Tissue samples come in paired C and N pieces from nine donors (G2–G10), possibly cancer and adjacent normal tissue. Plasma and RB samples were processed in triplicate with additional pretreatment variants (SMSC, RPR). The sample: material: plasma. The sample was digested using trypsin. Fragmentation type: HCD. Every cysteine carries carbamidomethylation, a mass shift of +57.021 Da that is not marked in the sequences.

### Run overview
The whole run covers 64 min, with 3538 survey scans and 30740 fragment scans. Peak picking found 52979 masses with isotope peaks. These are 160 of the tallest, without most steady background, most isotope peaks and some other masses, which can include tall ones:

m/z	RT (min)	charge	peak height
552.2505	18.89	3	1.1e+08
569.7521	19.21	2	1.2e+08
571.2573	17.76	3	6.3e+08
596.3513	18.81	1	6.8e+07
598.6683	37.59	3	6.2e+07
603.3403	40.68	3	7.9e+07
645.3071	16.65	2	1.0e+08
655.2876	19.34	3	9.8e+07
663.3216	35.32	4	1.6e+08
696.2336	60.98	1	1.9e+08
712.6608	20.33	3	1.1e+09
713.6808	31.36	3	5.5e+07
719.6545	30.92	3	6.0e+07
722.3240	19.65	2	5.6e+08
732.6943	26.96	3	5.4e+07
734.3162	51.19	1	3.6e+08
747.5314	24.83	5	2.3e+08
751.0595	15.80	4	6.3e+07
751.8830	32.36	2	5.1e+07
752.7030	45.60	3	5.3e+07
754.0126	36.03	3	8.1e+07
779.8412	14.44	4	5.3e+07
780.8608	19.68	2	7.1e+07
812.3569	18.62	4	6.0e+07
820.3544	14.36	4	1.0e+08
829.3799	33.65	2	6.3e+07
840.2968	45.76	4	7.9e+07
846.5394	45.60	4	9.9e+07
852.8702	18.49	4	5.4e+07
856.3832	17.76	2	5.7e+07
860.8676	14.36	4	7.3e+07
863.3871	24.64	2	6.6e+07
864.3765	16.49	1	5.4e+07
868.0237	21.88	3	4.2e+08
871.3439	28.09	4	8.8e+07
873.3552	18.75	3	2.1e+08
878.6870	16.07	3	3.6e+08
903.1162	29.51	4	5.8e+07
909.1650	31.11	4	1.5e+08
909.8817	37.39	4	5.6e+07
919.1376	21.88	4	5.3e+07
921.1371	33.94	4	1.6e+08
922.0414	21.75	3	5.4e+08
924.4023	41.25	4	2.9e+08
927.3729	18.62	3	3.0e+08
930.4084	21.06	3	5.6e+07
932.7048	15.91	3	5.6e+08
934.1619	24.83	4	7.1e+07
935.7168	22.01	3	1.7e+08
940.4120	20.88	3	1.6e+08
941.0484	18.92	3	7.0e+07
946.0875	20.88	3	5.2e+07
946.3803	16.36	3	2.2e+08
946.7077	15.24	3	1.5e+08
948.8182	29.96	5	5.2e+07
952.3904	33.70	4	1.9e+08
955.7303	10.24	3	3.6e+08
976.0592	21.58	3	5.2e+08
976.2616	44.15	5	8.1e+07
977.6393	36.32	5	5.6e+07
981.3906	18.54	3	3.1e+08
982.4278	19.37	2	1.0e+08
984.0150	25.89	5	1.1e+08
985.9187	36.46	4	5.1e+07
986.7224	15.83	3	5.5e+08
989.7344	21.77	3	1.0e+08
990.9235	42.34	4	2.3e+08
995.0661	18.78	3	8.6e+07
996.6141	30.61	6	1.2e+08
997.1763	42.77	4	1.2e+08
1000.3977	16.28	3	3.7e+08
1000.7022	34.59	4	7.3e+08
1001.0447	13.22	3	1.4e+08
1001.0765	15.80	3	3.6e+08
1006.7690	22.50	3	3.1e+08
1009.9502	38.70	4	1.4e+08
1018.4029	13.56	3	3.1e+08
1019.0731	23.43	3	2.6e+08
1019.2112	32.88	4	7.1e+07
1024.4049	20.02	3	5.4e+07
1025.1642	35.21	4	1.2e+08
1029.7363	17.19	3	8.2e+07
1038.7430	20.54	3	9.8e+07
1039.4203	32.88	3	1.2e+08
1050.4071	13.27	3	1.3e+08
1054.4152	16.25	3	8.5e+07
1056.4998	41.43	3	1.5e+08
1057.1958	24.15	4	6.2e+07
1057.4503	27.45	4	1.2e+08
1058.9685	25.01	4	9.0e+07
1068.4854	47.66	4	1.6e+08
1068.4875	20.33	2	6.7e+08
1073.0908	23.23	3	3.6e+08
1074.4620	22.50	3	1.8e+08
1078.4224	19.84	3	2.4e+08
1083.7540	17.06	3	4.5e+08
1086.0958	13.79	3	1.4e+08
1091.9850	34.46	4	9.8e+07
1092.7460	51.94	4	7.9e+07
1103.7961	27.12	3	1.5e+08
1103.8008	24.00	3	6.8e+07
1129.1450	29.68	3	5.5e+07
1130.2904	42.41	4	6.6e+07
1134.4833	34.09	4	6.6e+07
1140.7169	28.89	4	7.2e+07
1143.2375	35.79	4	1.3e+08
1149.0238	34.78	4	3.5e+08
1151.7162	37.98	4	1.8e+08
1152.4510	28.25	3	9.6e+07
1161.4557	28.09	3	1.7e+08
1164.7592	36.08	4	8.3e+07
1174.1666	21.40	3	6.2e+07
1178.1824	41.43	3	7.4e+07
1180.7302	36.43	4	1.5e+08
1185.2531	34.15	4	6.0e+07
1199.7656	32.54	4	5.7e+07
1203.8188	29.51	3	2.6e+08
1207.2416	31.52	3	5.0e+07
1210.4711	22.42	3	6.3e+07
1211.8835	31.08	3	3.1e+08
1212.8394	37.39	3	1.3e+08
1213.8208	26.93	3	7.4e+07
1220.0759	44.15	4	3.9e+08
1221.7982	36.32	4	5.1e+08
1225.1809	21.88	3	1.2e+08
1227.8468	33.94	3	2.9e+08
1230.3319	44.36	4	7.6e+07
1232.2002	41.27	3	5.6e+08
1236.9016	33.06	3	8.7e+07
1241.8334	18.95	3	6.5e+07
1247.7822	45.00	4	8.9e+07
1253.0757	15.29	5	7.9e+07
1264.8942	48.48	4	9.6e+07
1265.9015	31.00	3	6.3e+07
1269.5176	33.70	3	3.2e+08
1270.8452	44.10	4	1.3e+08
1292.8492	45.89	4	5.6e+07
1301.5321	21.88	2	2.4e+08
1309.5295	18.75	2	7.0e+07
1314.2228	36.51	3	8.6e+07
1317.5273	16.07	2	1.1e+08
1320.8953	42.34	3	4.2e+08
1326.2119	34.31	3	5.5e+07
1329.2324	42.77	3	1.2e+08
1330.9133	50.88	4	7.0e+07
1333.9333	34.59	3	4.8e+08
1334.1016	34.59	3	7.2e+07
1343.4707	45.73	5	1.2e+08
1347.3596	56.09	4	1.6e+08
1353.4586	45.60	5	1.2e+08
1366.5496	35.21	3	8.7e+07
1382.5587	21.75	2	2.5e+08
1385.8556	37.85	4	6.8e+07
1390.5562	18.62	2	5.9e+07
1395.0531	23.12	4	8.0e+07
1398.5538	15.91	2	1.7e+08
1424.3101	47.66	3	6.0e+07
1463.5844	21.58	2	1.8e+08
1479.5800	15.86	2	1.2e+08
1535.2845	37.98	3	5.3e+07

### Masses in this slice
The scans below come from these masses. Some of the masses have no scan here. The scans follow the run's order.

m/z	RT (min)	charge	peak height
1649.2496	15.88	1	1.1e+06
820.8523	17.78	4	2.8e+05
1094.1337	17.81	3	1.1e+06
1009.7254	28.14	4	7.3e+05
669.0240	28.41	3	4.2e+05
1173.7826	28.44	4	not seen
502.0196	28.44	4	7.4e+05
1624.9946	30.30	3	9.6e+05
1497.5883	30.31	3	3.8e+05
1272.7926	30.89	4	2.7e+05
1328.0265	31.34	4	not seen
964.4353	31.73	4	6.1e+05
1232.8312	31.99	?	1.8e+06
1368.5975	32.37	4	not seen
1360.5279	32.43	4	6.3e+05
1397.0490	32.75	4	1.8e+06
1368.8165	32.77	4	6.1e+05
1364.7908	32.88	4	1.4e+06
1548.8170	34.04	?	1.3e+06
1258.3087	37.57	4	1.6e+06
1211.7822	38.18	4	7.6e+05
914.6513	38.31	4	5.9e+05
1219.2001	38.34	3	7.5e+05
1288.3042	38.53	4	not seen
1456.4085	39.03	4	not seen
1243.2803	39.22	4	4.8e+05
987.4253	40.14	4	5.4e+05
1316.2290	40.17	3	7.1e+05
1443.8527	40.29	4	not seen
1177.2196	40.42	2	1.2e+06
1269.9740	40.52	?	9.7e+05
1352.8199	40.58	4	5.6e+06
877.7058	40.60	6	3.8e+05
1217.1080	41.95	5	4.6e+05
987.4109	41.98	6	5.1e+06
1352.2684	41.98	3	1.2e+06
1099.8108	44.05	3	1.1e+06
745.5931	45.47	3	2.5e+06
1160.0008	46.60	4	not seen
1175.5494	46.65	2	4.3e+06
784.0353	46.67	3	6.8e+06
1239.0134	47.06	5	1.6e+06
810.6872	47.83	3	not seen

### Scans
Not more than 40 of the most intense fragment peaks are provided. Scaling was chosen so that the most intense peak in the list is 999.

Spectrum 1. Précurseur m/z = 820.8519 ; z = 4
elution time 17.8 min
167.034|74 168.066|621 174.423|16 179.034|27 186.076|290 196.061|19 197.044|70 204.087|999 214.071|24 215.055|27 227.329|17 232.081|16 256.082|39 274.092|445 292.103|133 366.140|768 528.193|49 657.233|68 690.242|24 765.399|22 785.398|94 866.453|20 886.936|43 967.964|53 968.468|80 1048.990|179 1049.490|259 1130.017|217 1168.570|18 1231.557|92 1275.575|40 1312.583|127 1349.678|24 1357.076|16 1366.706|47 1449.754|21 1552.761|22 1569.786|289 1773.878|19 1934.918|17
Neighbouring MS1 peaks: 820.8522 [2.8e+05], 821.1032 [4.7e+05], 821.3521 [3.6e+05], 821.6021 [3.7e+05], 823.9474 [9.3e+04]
Annotation: y7 = 765.40; y8 = 866.45; y11 = 1168.57; HexNAc-2H2O = 168.07; HexNAc-H2O = 186.08; HexNAc = 204.09; NeuAc-H2O = 274.09; NeuAc = 292.10; HexHexNAc = 366.14; Hex2HexNAc = 528.19; HexHexNAcNeuAc = 657.23; Y1²⁺ = 785.40; Y2²⁺ = 886.94; Y3²⁺ = 967.96; Y4²⁺ = 1048.99; Y5²⁺ = 1130.02; Y0 = 1366.71; Y1 = 1569.79; Y3 = 1934.92; Y3²⁺ M+1 = 968.47; Y4²⁺ M+1 = 1049.49
Candidate sequences:
* VVN[Glycan:HexNAc4Hex5NeuAc1]STTGPGEHLR	0.90

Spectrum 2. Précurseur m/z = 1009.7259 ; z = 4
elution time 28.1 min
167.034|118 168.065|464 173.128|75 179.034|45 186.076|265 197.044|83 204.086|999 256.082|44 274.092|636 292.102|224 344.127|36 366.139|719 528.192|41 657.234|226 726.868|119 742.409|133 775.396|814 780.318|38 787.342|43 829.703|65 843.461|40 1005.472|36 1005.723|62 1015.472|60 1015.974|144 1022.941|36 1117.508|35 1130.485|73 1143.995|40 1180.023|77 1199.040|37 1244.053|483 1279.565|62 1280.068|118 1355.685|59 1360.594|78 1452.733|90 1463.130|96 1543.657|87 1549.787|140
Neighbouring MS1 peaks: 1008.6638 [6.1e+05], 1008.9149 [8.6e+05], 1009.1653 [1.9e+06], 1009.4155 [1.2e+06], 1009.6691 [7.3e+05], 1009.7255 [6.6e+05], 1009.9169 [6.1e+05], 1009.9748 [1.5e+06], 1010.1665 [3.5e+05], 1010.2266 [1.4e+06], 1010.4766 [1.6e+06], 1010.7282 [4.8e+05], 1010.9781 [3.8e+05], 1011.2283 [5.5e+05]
Annotation: y6 = 742.41; y7 = 843.46; y12 = 1355.69; y13 = 1452.73; y13²⁺ = 726.87; y14 = 1549.79; y14²⁺ = 775.40; b19²⁺ = 1022.94; b21²⁺ = 1130.49; b22²⁺ = 1180.02; b23²⁺ = 1244.05; b23³⁺ = 829.70; a2 = 173.13; precursor-NH3⁴⁺ = 1005.47; int PMD = 344.13; precursor-NH3⁴⁺ M+1 = 1005.72
Candidate sequences:
* SLPMDHPDSSQHGPPFEGQSQVQPPPSQEATPLQQEK	0.60

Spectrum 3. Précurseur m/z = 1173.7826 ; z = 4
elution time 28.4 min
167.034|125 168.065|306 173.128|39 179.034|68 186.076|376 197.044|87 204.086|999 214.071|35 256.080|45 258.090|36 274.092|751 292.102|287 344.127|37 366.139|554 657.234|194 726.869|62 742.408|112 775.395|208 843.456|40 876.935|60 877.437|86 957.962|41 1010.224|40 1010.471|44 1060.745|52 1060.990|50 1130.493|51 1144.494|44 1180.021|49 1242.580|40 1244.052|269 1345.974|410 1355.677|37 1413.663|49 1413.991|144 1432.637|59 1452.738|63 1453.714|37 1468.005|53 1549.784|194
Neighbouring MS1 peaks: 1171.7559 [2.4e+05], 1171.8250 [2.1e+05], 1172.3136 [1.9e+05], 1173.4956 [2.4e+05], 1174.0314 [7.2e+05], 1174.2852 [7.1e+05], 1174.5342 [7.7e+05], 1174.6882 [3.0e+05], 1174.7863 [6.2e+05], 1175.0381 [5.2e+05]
Annotation: none
Candidate sequences: unassigned

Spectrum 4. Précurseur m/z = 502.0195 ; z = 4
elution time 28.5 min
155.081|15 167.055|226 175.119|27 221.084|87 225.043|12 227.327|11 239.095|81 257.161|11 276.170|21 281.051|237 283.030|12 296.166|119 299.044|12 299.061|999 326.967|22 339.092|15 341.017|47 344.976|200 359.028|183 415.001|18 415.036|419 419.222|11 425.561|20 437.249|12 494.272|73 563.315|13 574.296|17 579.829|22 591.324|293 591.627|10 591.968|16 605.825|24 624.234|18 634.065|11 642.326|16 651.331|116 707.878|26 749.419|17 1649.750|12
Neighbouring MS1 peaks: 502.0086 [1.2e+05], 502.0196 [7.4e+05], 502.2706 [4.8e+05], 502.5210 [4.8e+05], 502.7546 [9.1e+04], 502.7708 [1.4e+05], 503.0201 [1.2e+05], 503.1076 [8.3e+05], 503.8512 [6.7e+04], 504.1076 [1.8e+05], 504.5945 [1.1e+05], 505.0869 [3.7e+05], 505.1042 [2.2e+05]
Annotation: y1 = 175.12; y3 = 437.25; y4 = 494.27; y5 = 591.32; y5²⁺ = 296.17; b2 = 276.17; b7 = 749.42; b11²⁺ = 651.33; b12²⁺ = 707.88; y2-NH3 = 257.16; y5-NH3 = 574.30; b11-H2O²⁺ = 642.33
Candidate sequences:
* FKTGTTLKYTCLPGYVR	0.90

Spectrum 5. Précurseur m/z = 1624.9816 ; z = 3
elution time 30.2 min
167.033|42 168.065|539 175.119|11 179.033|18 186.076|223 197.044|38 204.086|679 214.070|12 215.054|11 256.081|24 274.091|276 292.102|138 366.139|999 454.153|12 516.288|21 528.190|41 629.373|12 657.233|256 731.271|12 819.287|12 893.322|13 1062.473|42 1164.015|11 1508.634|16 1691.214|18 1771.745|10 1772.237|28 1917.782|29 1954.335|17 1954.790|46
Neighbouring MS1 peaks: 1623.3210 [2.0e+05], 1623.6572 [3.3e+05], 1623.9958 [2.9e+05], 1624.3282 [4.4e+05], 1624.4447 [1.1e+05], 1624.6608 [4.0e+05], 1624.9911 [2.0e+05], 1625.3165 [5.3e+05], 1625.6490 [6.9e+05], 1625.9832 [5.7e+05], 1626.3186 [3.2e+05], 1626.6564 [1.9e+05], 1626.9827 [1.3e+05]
Annotation: y1 = 175.12; y4 = 516.29; y5 = 629.37; HexNAc-2H2O = 168.07; HexNAc-H2O = 186.08; HexNAc = 204.09; NeuAc-H2O = 274.09; NeuAc = 292.10; HexHexNAc = 366.14; Hex2HexNAc = 528.19; HexHexNAcNeuAc = 657.23; Y1²⁺ = 1062.47; Y2²⁺ = 1164.02
Candidate sequences:
* QNQCFYNSSYLNVQR with an N-glycan of about 2952 Da, composition not settled	0.90

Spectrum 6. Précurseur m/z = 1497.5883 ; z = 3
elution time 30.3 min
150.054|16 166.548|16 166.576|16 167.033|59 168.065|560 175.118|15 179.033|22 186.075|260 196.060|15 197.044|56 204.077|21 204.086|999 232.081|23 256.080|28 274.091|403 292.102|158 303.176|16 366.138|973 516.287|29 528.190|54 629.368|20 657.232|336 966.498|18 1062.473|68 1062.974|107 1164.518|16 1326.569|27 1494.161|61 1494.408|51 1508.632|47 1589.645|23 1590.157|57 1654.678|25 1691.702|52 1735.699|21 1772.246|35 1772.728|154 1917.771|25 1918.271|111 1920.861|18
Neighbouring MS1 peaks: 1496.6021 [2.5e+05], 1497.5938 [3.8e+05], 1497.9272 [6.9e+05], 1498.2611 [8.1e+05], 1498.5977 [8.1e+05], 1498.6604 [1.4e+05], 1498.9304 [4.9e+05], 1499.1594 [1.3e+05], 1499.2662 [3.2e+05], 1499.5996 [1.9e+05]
Annotation: y1 = 175.12; y2 = 303.18; y4 = 516.29; y5 = 629.37; y8 = 966.50; HexNAc-2H2O = 168.07; HexNAc-H2O = 186.08; HexNAc = 204.09; NeuAc-H2O = 274.09; NeuAc = 292.10; HexHexNAc = 366.14; Hex2HexNAc = 528.19; HexHexNAcNeuAc = 657.23; Y1²⁺ = 1062.47; Y0 = 1920.86; Y1²⁺ M+1 = 1062.97
Candidate sequences:
* QNQCFYNSSYLNVQR plus an N-glycan of composition HexNAc5Hex6NeuAc2 (+2569.905 Da), site not determined	0.90

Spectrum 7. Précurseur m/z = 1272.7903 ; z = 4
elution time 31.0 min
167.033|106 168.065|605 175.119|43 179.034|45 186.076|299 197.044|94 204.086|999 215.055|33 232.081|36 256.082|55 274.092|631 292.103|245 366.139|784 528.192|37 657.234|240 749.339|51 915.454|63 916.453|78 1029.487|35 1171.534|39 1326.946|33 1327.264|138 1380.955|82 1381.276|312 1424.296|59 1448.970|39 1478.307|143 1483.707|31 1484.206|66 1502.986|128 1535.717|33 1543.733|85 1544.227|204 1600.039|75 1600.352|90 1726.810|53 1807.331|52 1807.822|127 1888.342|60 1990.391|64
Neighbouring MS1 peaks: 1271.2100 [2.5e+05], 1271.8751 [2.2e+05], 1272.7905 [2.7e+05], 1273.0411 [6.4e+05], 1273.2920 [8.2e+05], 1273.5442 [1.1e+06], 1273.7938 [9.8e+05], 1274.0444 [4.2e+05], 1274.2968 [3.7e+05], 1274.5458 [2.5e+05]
Annotation: none
Candidate sequences: unassigned

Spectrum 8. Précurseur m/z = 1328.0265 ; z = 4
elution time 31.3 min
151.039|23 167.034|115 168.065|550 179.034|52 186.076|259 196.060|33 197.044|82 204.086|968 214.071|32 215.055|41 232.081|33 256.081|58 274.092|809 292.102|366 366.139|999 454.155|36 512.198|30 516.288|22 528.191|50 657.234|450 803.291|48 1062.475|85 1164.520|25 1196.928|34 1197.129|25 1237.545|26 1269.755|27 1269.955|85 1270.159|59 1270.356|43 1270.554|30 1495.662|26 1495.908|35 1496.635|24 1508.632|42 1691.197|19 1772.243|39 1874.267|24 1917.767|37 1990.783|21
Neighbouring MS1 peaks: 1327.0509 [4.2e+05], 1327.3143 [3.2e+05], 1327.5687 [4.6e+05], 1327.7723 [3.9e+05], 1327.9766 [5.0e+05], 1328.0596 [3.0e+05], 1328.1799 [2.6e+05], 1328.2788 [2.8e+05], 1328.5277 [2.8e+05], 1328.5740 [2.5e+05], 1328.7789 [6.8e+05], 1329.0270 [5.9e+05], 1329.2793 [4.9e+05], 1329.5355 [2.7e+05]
Annotation: none
Candidate sequences: no confident match

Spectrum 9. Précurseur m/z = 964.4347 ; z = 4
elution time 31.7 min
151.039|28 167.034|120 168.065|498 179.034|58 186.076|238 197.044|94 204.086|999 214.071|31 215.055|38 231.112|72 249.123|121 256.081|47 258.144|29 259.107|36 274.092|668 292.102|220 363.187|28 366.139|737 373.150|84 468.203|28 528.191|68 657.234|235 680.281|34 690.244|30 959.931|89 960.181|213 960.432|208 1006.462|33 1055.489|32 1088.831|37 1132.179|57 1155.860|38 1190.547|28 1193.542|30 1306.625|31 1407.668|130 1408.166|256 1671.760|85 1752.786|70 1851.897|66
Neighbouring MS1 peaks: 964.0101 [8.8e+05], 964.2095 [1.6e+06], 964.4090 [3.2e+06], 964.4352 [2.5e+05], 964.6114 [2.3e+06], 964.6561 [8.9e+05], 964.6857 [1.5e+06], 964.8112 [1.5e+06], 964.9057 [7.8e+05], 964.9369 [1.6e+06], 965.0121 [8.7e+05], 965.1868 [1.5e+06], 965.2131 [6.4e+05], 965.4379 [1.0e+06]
Annotation: none
Candidate sequences: no reliable match

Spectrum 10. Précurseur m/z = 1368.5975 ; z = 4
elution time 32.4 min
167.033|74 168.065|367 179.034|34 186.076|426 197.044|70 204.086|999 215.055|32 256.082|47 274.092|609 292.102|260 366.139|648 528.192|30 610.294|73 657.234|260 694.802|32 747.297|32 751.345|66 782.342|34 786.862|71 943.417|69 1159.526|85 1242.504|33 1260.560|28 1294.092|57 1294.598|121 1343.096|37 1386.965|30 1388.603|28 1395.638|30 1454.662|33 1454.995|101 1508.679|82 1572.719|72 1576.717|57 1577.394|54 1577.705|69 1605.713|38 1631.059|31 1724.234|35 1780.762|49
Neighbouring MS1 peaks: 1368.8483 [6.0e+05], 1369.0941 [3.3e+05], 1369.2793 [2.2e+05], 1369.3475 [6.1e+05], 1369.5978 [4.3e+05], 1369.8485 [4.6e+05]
Annotation: none
Candidate sequences: no confident match

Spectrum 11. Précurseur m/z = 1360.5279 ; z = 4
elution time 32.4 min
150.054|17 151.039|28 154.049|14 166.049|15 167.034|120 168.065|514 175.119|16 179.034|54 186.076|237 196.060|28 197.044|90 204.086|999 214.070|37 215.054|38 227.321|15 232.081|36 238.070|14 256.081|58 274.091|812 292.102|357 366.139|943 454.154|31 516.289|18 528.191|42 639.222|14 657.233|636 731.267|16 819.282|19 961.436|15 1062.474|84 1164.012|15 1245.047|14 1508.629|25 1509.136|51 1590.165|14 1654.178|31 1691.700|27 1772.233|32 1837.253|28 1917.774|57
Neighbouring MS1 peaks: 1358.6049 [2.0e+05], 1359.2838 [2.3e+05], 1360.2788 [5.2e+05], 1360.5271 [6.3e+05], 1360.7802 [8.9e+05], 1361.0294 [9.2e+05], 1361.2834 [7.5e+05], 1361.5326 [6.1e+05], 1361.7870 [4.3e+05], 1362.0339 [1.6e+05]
Annotation: none
Candidate sequences: unidentified

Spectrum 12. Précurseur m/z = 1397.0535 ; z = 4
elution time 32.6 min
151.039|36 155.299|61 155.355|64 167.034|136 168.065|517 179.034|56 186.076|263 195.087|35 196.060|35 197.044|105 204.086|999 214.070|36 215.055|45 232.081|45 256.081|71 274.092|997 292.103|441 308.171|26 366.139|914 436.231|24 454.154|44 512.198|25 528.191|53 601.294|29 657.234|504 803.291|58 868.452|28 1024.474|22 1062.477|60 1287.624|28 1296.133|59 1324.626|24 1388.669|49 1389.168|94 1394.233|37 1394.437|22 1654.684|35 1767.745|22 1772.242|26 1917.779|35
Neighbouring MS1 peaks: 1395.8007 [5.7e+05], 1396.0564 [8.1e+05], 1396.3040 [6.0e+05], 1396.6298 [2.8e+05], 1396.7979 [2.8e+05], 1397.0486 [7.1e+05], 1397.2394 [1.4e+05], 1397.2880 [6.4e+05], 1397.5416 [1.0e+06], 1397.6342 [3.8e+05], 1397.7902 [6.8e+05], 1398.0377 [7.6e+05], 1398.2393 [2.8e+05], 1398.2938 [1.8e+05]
Annotation: none
Candidate sequences: none found

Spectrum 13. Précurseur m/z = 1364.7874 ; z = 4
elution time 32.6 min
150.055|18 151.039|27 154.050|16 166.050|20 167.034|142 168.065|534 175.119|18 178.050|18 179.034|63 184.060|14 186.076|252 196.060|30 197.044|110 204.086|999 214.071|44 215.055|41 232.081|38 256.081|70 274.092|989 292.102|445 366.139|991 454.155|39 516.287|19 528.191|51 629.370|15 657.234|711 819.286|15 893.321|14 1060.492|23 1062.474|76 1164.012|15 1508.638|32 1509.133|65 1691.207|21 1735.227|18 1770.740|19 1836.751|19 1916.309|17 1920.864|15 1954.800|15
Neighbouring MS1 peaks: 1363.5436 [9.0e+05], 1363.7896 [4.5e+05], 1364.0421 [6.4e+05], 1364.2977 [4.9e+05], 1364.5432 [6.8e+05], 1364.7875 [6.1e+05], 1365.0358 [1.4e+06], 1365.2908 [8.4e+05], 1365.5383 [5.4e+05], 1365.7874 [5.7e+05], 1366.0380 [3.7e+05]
Annotation: y1 = 175.12; y4 = 516.29; y5 = 629.37; HexNAc-2H2O = 168.07; HexNAc-H2O = 186.08; HexNAc = 204.09; NeuAc-H2O = 274.09; NeuAc = 292.10; HexHexNAc = 366.14; Hex2HexNAc = 528.19; HexHexNAcNeuAc = 657.23; Y1²⁺ = 1062.47; Y2²⁺ = 1164.01; Y0 = 1920.86
Candidate sequences:
* QNQCFYNSSYLNVQR, glycosylated (about 3535 Da of glycan, composition uncertain)	0.90

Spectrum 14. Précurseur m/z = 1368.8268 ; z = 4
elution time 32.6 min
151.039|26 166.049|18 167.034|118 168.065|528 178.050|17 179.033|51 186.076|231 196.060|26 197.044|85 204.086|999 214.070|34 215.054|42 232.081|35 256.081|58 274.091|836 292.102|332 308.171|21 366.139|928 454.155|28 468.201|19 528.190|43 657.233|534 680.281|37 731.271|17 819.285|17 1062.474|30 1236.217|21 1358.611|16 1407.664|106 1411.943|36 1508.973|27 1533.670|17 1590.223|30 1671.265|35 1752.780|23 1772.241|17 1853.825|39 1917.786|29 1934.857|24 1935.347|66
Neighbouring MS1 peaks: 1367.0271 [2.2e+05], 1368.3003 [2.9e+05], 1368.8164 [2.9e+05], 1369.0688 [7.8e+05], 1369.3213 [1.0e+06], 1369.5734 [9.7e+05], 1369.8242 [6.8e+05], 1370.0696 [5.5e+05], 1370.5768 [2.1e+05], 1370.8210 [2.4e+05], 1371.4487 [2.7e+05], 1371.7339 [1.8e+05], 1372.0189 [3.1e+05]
Annotation: none
Candidate sequences: not identified

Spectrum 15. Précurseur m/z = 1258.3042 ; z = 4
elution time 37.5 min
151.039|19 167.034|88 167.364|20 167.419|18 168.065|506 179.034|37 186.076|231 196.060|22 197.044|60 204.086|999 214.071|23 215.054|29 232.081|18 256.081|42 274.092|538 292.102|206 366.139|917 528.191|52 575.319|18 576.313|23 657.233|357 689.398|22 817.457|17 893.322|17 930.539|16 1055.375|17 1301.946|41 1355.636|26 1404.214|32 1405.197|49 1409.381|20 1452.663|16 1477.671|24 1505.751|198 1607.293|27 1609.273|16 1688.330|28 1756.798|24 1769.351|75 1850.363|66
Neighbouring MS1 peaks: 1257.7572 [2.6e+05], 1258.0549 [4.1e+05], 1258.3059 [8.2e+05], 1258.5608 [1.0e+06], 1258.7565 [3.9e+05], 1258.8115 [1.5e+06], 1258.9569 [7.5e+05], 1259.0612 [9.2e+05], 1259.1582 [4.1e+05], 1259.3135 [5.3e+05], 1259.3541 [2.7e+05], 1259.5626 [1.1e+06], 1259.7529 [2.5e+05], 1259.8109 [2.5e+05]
Annotation: y6 = 575.32; b5 = 576.31; b6 = 689.40; b7 = 817.46; b8 = 930.54; HexNAc-2H2O = 168.07; HexNAc-H2O = 186.08; HexNAc = 204.09; HexHexNAc = 366.14; Hex2HexNAc = 528.19; Y0²⁺ = 1404.21; Y1²⁺ = 1505.75; Y2²⁺ = 1607.29; Y3²⁺ = 1688.33; Y4²⁺ = 1769.35; Y5²⁺ = 1850.36
Candidate sequences:
* LEPVHLQLQCMSQEQLAQVAANATK carrying about 2223 Da of N-glycan of unsettled composition	0.90

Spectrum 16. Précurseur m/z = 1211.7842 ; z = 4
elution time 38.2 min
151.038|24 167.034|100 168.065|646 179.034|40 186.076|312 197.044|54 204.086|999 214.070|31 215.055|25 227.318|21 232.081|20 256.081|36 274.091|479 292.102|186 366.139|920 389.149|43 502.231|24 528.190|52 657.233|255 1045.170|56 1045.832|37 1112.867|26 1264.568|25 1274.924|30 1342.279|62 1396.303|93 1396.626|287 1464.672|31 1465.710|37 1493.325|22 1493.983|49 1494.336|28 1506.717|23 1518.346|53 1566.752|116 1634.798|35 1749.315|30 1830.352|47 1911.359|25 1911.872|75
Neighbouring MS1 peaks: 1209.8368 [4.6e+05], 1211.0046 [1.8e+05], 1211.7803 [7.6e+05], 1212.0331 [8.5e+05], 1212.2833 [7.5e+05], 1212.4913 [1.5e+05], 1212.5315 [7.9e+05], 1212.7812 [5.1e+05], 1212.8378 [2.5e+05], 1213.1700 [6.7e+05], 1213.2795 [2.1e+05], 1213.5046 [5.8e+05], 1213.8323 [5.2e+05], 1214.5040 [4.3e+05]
Annotation: none
Candidate sequences: none found

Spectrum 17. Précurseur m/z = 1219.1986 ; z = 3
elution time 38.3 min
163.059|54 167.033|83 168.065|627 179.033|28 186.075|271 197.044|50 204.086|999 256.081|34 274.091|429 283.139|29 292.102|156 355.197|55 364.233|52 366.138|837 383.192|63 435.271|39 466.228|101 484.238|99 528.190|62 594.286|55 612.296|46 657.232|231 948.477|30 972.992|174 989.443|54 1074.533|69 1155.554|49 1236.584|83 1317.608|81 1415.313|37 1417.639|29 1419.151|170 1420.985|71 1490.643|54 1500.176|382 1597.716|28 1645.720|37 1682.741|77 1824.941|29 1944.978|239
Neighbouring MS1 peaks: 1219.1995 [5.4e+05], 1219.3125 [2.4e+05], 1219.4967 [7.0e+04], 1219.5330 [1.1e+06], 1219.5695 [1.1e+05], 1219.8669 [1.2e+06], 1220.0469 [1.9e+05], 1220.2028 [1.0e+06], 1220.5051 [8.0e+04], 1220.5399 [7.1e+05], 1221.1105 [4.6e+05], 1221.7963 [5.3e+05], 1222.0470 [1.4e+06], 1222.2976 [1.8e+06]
Annotation: none
Candidate sequences: no peptide assigned

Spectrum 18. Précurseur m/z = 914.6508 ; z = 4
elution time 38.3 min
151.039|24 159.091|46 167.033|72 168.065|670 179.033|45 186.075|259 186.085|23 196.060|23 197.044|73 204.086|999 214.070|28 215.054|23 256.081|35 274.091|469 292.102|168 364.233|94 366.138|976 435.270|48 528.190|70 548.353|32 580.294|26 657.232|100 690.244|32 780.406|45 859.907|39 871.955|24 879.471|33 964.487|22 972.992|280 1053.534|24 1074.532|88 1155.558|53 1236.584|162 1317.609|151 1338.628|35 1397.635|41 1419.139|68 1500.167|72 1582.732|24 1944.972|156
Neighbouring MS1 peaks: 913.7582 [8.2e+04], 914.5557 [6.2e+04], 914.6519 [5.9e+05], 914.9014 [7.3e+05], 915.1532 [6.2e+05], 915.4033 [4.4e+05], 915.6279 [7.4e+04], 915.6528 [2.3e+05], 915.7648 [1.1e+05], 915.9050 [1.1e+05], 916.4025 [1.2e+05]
Annotation: b3 = 364.23; b4 = 435.27; b5 = 548.35; b13-H2O = 1338.63; HexNAc-2H2O = 168.07; HexNAc-H2O = 186.08; HexNAc = 204.09; NeuAc-H2O = 274.09; NeuAc = 292.10; HexHexNAc = 366.14; Hex2HexNAc = 528.19; HexHexNAcNeuAc = 657.23; Y0²⁺ = 879.47; Y2+Fuc²⁺ = 1155.56
Candidate sequences:
* LLHALGGDDFLGM[Oxidation]LNR, glycosylated (about 1898 Da of glycan, composition uncertain)	0.90

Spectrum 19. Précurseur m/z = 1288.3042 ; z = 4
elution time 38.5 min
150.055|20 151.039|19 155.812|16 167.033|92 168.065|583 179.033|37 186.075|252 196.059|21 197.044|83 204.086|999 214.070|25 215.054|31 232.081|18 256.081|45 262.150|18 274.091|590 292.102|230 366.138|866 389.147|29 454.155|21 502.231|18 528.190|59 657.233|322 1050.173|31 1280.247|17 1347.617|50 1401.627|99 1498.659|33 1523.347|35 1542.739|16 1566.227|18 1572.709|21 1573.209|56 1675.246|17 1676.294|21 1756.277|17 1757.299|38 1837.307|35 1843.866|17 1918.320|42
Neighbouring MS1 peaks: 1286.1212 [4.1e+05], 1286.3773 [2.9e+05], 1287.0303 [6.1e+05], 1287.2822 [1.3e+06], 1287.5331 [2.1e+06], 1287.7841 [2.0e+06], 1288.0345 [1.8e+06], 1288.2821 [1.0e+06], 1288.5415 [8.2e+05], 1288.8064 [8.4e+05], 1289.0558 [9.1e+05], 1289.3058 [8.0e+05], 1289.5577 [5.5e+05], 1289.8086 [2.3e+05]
Annotation: none
Candidate sequences: no reliable match

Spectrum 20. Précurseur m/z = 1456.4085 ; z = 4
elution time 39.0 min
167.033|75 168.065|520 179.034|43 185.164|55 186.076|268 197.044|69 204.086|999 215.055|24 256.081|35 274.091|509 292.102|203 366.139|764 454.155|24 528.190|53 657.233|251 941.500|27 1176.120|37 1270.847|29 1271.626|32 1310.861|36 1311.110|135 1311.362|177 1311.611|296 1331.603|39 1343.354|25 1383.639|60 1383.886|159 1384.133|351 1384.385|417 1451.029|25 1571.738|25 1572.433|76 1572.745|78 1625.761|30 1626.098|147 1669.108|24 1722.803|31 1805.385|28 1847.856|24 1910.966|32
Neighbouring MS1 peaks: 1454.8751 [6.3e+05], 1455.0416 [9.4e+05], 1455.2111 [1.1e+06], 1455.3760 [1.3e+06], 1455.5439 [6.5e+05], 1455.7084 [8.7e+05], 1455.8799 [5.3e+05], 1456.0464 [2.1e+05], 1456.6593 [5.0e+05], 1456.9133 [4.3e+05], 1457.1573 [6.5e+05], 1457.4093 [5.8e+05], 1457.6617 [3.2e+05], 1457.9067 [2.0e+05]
Annotation: none
Candidate sequences: unknown

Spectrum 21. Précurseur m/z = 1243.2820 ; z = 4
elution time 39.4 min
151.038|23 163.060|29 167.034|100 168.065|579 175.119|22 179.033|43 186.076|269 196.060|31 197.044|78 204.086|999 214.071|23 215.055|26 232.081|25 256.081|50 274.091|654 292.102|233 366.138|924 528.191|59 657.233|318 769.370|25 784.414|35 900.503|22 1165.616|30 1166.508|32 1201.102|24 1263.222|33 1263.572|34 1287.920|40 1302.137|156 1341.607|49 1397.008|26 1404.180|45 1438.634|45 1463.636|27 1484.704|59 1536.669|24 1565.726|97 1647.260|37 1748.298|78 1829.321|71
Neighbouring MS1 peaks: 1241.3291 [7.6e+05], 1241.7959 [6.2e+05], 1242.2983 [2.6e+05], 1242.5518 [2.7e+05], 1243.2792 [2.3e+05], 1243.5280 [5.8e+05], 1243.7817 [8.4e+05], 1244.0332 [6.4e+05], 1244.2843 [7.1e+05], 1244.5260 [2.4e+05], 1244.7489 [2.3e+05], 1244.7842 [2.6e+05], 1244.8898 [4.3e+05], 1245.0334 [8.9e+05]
Annotation: none
Candidate sequences: no confident match

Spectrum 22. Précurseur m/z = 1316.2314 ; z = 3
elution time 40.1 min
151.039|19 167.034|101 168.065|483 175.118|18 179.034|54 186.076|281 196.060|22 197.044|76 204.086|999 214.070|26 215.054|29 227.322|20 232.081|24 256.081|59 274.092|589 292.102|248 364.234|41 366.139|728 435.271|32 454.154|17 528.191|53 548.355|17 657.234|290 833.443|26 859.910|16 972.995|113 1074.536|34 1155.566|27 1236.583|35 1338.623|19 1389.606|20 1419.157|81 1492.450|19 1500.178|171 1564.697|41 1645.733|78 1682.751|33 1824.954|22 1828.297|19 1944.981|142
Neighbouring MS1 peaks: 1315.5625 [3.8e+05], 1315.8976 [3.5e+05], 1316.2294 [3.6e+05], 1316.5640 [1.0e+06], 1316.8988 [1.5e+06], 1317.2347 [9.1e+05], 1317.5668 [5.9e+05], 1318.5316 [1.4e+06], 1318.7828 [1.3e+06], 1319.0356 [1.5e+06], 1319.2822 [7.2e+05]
Annotation: y1 = 175.12; b3 = 364.23; b4 = 435.27; b5 = 548.36; y7-NH3 = 833.44; HexNAc-2H2O = 168.07; HexNAc-H2O = 186.08; HexNAc = 204.09; NeuAc-H2O = 274.09; NeuAc = 292.10; HexHexNAc = 366.14; Hex2HexNAc = 528.19; HexHexNAcNeuAc = 657.23; Y1²⁺ = 973.00; Y2²⁺ = 1074.54; Y3²⁺ = 1155.57; Y4²⁺ = 1236.58; Y1 = 1944.98
Candidate sequences:
* LLHALGGDDFLGMLN[Glycan:HexNAc4Hex5NeuAc2]R	0.90

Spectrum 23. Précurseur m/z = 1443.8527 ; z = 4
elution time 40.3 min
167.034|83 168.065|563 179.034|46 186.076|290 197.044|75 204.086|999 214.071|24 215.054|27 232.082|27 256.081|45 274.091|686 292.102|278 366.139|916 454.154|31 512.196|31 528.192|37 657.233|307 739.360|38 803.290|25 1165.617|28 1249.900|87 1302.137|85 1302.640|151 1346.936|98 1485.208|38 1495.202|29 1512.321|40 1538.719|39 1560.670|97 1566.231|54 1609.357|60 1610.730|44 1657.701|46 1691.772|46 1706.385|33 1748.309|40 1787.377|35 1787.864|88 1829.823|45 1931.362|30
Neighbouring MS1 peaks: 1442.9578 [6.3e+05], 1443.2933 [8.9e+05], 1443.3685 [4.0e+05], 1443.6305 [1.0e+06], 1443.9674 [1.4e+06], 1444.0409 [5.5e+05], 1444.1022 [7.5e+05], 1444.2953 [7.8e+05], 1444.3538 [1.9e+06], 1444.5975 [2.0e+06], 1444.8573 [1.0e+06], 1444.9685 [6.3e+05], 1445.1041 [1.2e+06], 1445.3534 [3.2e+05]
Annotation: none
Candidate sequences: no peptide assigned

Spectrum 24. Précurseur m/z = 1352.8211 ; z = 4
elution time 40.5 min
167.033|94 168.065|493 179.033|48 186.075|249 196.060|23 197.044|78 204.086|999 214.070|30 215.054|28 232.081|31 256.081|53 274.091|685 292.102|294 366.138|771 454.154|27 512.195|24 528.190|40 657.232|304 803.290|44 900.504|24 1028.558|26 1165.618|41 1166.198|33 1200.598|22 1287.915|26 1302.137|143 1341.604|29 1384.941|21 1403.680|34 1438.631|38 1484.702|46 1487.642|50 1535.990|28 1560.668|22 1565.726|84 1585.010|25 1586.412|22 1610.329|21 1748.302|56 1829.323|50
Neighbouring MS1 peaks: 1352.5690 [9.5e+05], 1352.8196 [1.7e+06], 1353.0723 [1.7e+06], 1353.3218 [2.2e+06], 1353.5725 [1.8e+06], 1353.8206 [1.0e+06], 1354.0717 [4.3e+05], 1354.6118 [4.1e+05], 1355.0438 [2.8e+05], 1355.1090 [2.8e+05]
Annotation: none
Candidate sequences: not identified

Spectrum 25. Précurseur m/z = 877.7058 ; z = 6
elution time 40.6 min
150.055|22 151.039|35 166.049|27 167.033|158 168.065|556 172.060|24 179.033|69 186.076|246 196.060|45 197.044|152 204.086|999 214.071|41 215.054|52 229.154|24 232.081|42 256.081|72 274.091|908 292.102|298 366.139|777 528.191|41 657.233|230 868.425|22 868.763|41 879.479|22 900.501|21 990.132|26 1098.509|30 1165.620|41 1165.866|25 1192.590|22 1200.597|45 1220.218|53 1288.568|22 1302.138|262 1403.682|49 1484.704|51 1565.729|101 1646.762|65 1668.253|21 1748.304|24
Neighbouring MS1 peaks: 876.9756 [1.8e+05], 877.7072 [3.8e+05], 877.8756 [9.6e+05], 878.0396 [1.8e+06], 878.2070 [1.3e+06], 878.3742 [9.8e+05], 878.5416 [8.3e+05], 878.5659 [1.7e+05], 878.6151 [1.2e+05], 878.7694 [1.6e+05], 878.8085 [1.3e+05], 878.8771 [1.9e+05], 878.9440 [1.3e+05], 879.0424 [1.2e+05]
Annotation: none
Candidate sequences: unassigned

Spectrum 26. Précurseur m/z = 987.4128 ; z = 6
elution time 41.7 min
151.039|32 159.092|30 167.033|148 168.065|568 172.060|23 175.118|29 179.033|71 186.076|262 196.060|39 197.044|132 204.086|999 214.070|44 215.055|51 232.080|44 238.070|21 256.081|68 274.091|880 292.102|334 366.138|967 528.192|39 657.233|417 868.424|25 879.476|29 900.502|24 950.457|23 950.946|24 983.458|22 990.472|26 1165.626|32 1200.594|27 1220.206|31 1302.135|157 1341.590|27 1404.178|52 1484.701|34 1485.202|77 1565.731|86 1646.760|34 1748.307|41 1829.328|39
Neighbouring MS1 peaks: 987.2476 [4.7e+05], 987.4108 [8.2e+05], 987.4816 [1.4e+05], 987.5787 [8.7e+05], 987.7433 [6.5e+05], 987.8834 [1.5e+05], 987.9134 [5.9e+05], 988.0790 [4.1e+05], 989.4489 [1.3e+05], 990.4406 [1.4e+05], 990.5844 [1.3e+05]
Annotation: none
Candidate sequences: no reliable match

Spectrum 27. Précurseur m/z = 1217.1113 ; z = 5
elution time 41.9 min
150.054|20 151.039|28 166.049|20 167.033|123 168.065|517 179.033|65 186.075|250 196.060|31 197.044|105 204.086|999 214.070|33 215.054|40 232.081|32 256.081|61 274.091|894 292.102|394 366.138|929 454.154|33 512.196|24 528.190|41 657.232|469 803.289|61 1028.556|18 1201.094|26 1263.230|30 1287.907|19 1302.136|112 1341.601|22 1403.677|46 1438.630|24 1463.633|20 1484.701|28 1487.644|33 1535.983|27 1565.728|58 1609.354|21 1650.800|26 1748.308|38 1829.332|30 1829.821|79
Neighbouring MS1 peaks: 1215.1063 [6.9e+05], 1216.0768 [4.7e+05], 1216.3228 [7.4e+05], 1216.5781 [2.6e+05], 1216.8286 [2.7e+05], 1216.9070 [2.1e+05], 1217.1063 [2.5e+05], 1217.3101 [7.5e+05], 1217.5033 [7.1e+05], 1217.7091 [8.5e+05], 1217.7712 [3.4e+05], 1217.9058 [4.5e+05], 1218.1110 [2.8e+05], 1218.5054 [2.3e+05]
Annotation: none
Candidate sequences: unassigned

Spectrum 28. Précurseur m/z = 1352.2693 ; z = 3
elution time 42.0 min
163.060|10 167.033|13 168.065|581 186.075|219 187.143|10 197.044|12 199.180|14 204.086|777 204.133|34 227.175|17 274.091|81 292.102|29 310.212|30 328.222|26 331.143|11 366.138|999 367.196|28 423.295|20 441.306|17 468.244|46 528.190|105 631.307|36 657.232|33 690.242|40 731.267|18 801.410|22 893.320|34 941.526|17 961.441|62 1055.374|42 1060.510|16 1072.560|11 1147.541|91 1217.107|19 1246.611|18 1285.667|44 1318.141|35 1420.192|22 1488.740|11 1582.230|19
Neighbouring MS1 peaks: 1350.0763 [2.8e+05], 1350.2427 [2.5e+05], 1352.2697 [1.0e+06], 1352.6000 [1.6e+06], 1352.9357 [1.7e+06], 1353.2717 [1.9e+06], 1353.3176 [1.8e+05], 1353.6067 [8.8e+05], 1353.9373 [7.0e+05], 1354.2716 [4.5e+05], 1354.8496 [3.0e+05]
Annotation: none
Candidate sequences: not identified

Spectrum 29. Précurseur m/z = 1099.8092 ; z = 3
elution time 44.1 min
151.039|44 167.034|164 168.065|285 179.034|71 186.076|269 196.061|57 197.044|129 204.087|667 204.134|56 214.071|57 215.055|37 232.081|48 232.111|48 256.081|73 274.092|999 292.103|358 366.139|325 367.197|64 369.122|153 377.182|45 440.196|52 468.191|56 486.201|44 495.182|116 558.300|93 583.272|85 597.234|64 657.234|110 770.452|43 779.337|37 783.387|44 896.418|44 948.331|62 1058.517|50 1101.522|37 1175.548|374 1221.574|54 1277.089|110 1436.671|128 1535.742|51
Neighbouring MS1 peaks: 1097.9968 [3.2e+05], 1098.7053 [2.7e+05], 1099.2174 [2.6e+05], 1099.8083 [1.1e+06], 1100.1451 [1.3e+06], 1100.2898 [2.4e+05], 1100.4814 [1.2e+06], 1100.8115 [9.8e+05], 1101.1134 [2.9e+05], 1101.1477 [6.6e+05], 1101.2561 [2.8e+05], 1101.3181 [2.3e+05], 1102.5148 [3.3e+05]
Annotation: y2 = 204.13; y3 = 367.20; y5 = 583.27; y7 = 783.39; y9 = 1058.52; y10 = 1221.57; y12 = 1436.67; y13 = 1535.74; b4 = 486.20; b3-H2O = 369.12; b4-H2O = 468.19; b5-H2O = 597.23; b8-H2O = 896.42; HexNAc-2H2O = 168.07; HexNAc-H2O = 186.08; HexNAc = 204.09; NeuAc-H2O = 274.09; NeuAc = 292.10; HexHexNAc = 366.14; HexHexNAcNeuAc = 657.23; Y0²⁺ = 1175.55; Y1²⁺ = 1277.09; int FQT = 377.18
Candidate sequences:
* EPCVESLVSQYFQTVTDYGK plus O-linked sugar of composition HexNAc1Hex1NeuAc2 (+947.323 Da), site not determined	0.90

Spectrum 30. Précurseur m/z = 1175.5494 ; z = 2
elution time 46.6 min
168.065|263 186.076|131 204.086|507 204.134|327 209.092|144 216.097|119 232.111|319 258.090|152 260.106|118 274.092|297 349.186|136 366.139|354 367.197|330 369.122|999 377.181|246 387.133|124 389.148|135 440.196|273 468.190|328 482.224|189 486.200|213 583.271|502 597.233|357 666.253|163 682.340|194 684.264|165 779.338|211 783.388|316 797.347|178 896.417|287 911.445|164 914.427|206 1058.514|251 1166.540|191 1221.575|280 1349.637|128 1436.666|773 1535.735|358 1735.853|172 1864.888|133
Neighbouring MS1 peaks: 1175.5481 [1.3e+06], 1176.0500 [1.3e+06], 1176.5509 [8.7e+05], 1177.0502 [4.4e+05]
Annotation: y2 = 204.13; y3 = 367.20; y4 = 482.22; y5 = 583.27; y6 = 682.34; y7 = 783.39; y8 = 911.45; y9 = 1058.51; y10 = 1221.58; y11 = 1349.64; y12 = 1436.67; y13 = 1535.74; y15 = 1735.85; y16 = 1864.89; b3 = 387.13; b4 = 486.20; b8 = 914.43; y3-H2O = 349.19; b2-H2O = 209.09; b3-H2O = 369.12; b4-H2O = 468.19; b5-H2O = 597.23; b6-H2O = 684.26; b7-H2O = 797.35; b8-H2O = 896.42; precursor-H2O²⁺ = 1166.54; int SQ = 216.10; int CV-CO = 232.11; int PC = 258.09; int CV = 260.11; int FQT = 377.18; int CVE = 389.15
Candidate sequences:
* EPCVESLVSQYFQTVTDYGK	0.99

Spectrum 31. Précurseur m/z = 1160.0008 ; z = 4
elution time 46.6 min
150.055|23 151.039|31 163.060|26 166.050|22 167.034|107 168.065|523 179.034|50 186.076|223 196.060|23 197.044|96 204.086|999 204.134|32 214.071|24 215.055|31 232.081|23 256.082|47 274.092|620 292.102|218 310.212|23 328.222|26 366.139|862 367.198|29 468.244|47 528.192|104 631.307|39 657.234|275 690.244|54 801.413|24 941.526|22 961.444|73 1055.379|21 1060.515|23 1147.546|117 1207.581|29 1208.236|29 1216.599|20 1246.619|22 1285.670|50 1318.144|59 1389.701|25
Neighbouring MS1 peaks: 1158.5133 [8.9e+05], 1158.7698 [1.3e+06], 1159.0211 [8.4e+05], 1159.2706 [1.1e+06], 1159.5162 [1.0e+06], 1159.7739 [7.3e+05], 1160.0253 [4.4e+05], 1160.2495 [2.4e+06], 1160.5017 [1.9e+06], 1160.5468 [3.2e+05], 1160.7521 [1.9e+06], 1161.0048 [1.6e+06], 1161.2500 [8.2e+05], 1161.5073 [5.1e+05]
Annotation: none
Candidate sequences: no peptide assigned

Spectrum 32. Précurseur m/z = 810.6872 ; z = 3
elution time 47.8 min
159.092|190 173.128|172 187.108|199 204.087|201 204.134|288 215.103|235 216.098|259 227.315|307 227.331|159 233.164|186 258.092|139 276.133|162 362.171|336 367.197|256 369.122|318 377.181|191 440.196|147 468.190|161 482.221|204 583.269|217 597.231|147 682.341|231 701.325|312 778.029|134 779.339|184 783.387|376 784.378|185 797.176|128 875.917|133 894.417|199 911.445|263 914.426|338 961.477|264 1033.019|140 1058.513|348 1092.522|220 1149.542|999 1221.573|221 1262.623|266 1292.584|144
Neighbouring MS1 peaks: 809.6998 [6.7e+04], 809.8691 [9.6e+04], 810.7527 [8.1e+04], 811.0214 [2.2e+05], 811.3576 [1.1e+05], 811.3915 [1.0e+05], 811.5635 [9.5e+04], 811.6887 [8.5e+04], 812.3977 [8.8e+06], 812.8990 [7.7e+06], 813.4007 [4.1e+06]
Against scan 30, the neutral mass is about 79.96 Da heavier. The peaks in common include scan 30's y3, y4, y5, y6, y7, y8, y9 and y10.
Annotation: y2 = 204.13; y3 = 367.20; y4 = 482.22; y5 = 583.27; y6 = 682.34; y7 = 783.39; y8 = 911.45; y9 = 1058.51; y10 = 1221.57; b8 = 914.43; y2-NH3 = 187.11; y8-NH3 = 894.42; b3-H2O = 369.12; b4-H2O = 468.19; b5-H2O = 597.23; precursor-H3PO4³⁺ = 778.03; int PC = 258.09; int FQ = 276.13; int FQT = 377.18
Candidate sequences:
* EPCVESLVS[Phospho]QYFQTVTDYGK	0.80
* EPCVES[Phospho]LVSQYFQTVTDYGK	0.15
Same sequence; the site is what is uncertain.

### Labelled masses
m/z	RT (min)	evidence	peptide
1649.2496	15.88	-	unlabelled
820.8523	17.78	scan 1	VVN[Glycan:HexNAc4Hex5NeuAc1]STTGPGEHLR
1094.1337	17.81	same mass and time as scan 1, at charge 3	VVN[Glycan:HexNAc4Hex5NeuAc1]STTGPGEHLR
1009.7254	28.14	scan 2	SLPMDHPDSSQHGPPFEGQSQVQPPPSQEATPLQQEK (uncertain)
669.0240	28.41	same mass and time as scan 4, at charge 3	FKTGTTLKYTCLPGYVR
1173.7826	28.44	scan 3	unlabelled
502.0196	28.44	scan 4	FKTGTTLKYTCLPGYVR
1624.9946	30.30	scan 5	QNQCFYNSSYLNVQR plus an N-glycan near 2952 Da; its composition is open
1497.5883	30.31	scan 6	QNQCFYNSSYLNVQR plus an N-glycan of composition HexNAc5Hex6NeuAc2 (+2569.905 Da), site not determined
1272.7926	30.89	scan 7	unlabelled
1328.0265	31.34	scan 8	unlabelled
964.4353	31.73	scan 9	unlabelled
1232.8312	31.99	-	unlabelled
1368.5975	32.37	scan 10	unlabelled
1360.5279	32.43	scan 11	unlabelled
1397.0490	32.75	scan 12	unlabelled
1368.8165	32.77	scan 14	unlabelled
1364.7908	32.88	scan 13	QNQCFYNSSYLNVQR, glycosylated (about 3535 Da of glycan, composition uncertain)
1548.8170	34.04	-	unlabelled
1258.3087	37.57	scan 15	LEPVHLQLQCMSQEQLAQVAANATK plus an N-glycan near 2223 Da; its composition is open
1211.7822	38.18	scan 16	unlabelled
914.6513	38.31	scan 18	LLHALGGDDFLGM[Oxidation]LNR with an N-glycan of about 1898 Da, composition not settled
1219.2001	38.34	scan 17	unlabelled
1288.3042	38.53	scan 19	unlabelled
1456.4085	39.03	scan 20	unlabelled
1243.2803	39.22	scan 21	unlabelled
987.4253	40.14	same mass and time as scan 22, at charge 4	LLHALGGDDFLGMLN[Glycan:HexNAc4Hex5NeuAc2]R
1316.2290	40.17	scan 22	LLHALGGDDFLGMLN[Glycan:HexNAc4Hex5NeuAc2]R
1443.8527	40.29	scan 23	unlabelled
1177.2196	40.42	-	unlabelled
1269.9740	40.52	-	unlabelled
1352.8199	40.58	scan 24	unlabelled
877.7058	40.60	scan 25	unlabelled
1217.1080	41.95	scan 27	unlabelled
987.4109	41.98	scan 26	unlabelled
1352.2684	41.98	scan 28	unlabelled
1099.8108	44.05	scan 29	EPCVESLVSQYFQTVTDYGK with O-linked sugar of composition HexNAc1Hex1NeuAc2 (+947.323 Da) (unlocalised)
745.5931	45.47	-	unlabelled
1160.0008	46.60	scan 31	unlabelled
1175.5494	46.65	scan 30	EPCVESLVSQYFQTVTDYGK
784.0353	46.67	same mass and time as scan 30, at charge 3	EPCVESLVSQYFQTVTDYGK
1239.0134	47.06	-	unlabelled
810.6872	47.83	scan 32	EPCVESLVS[Phospho]QYFQTVTDYGK (site uncertain)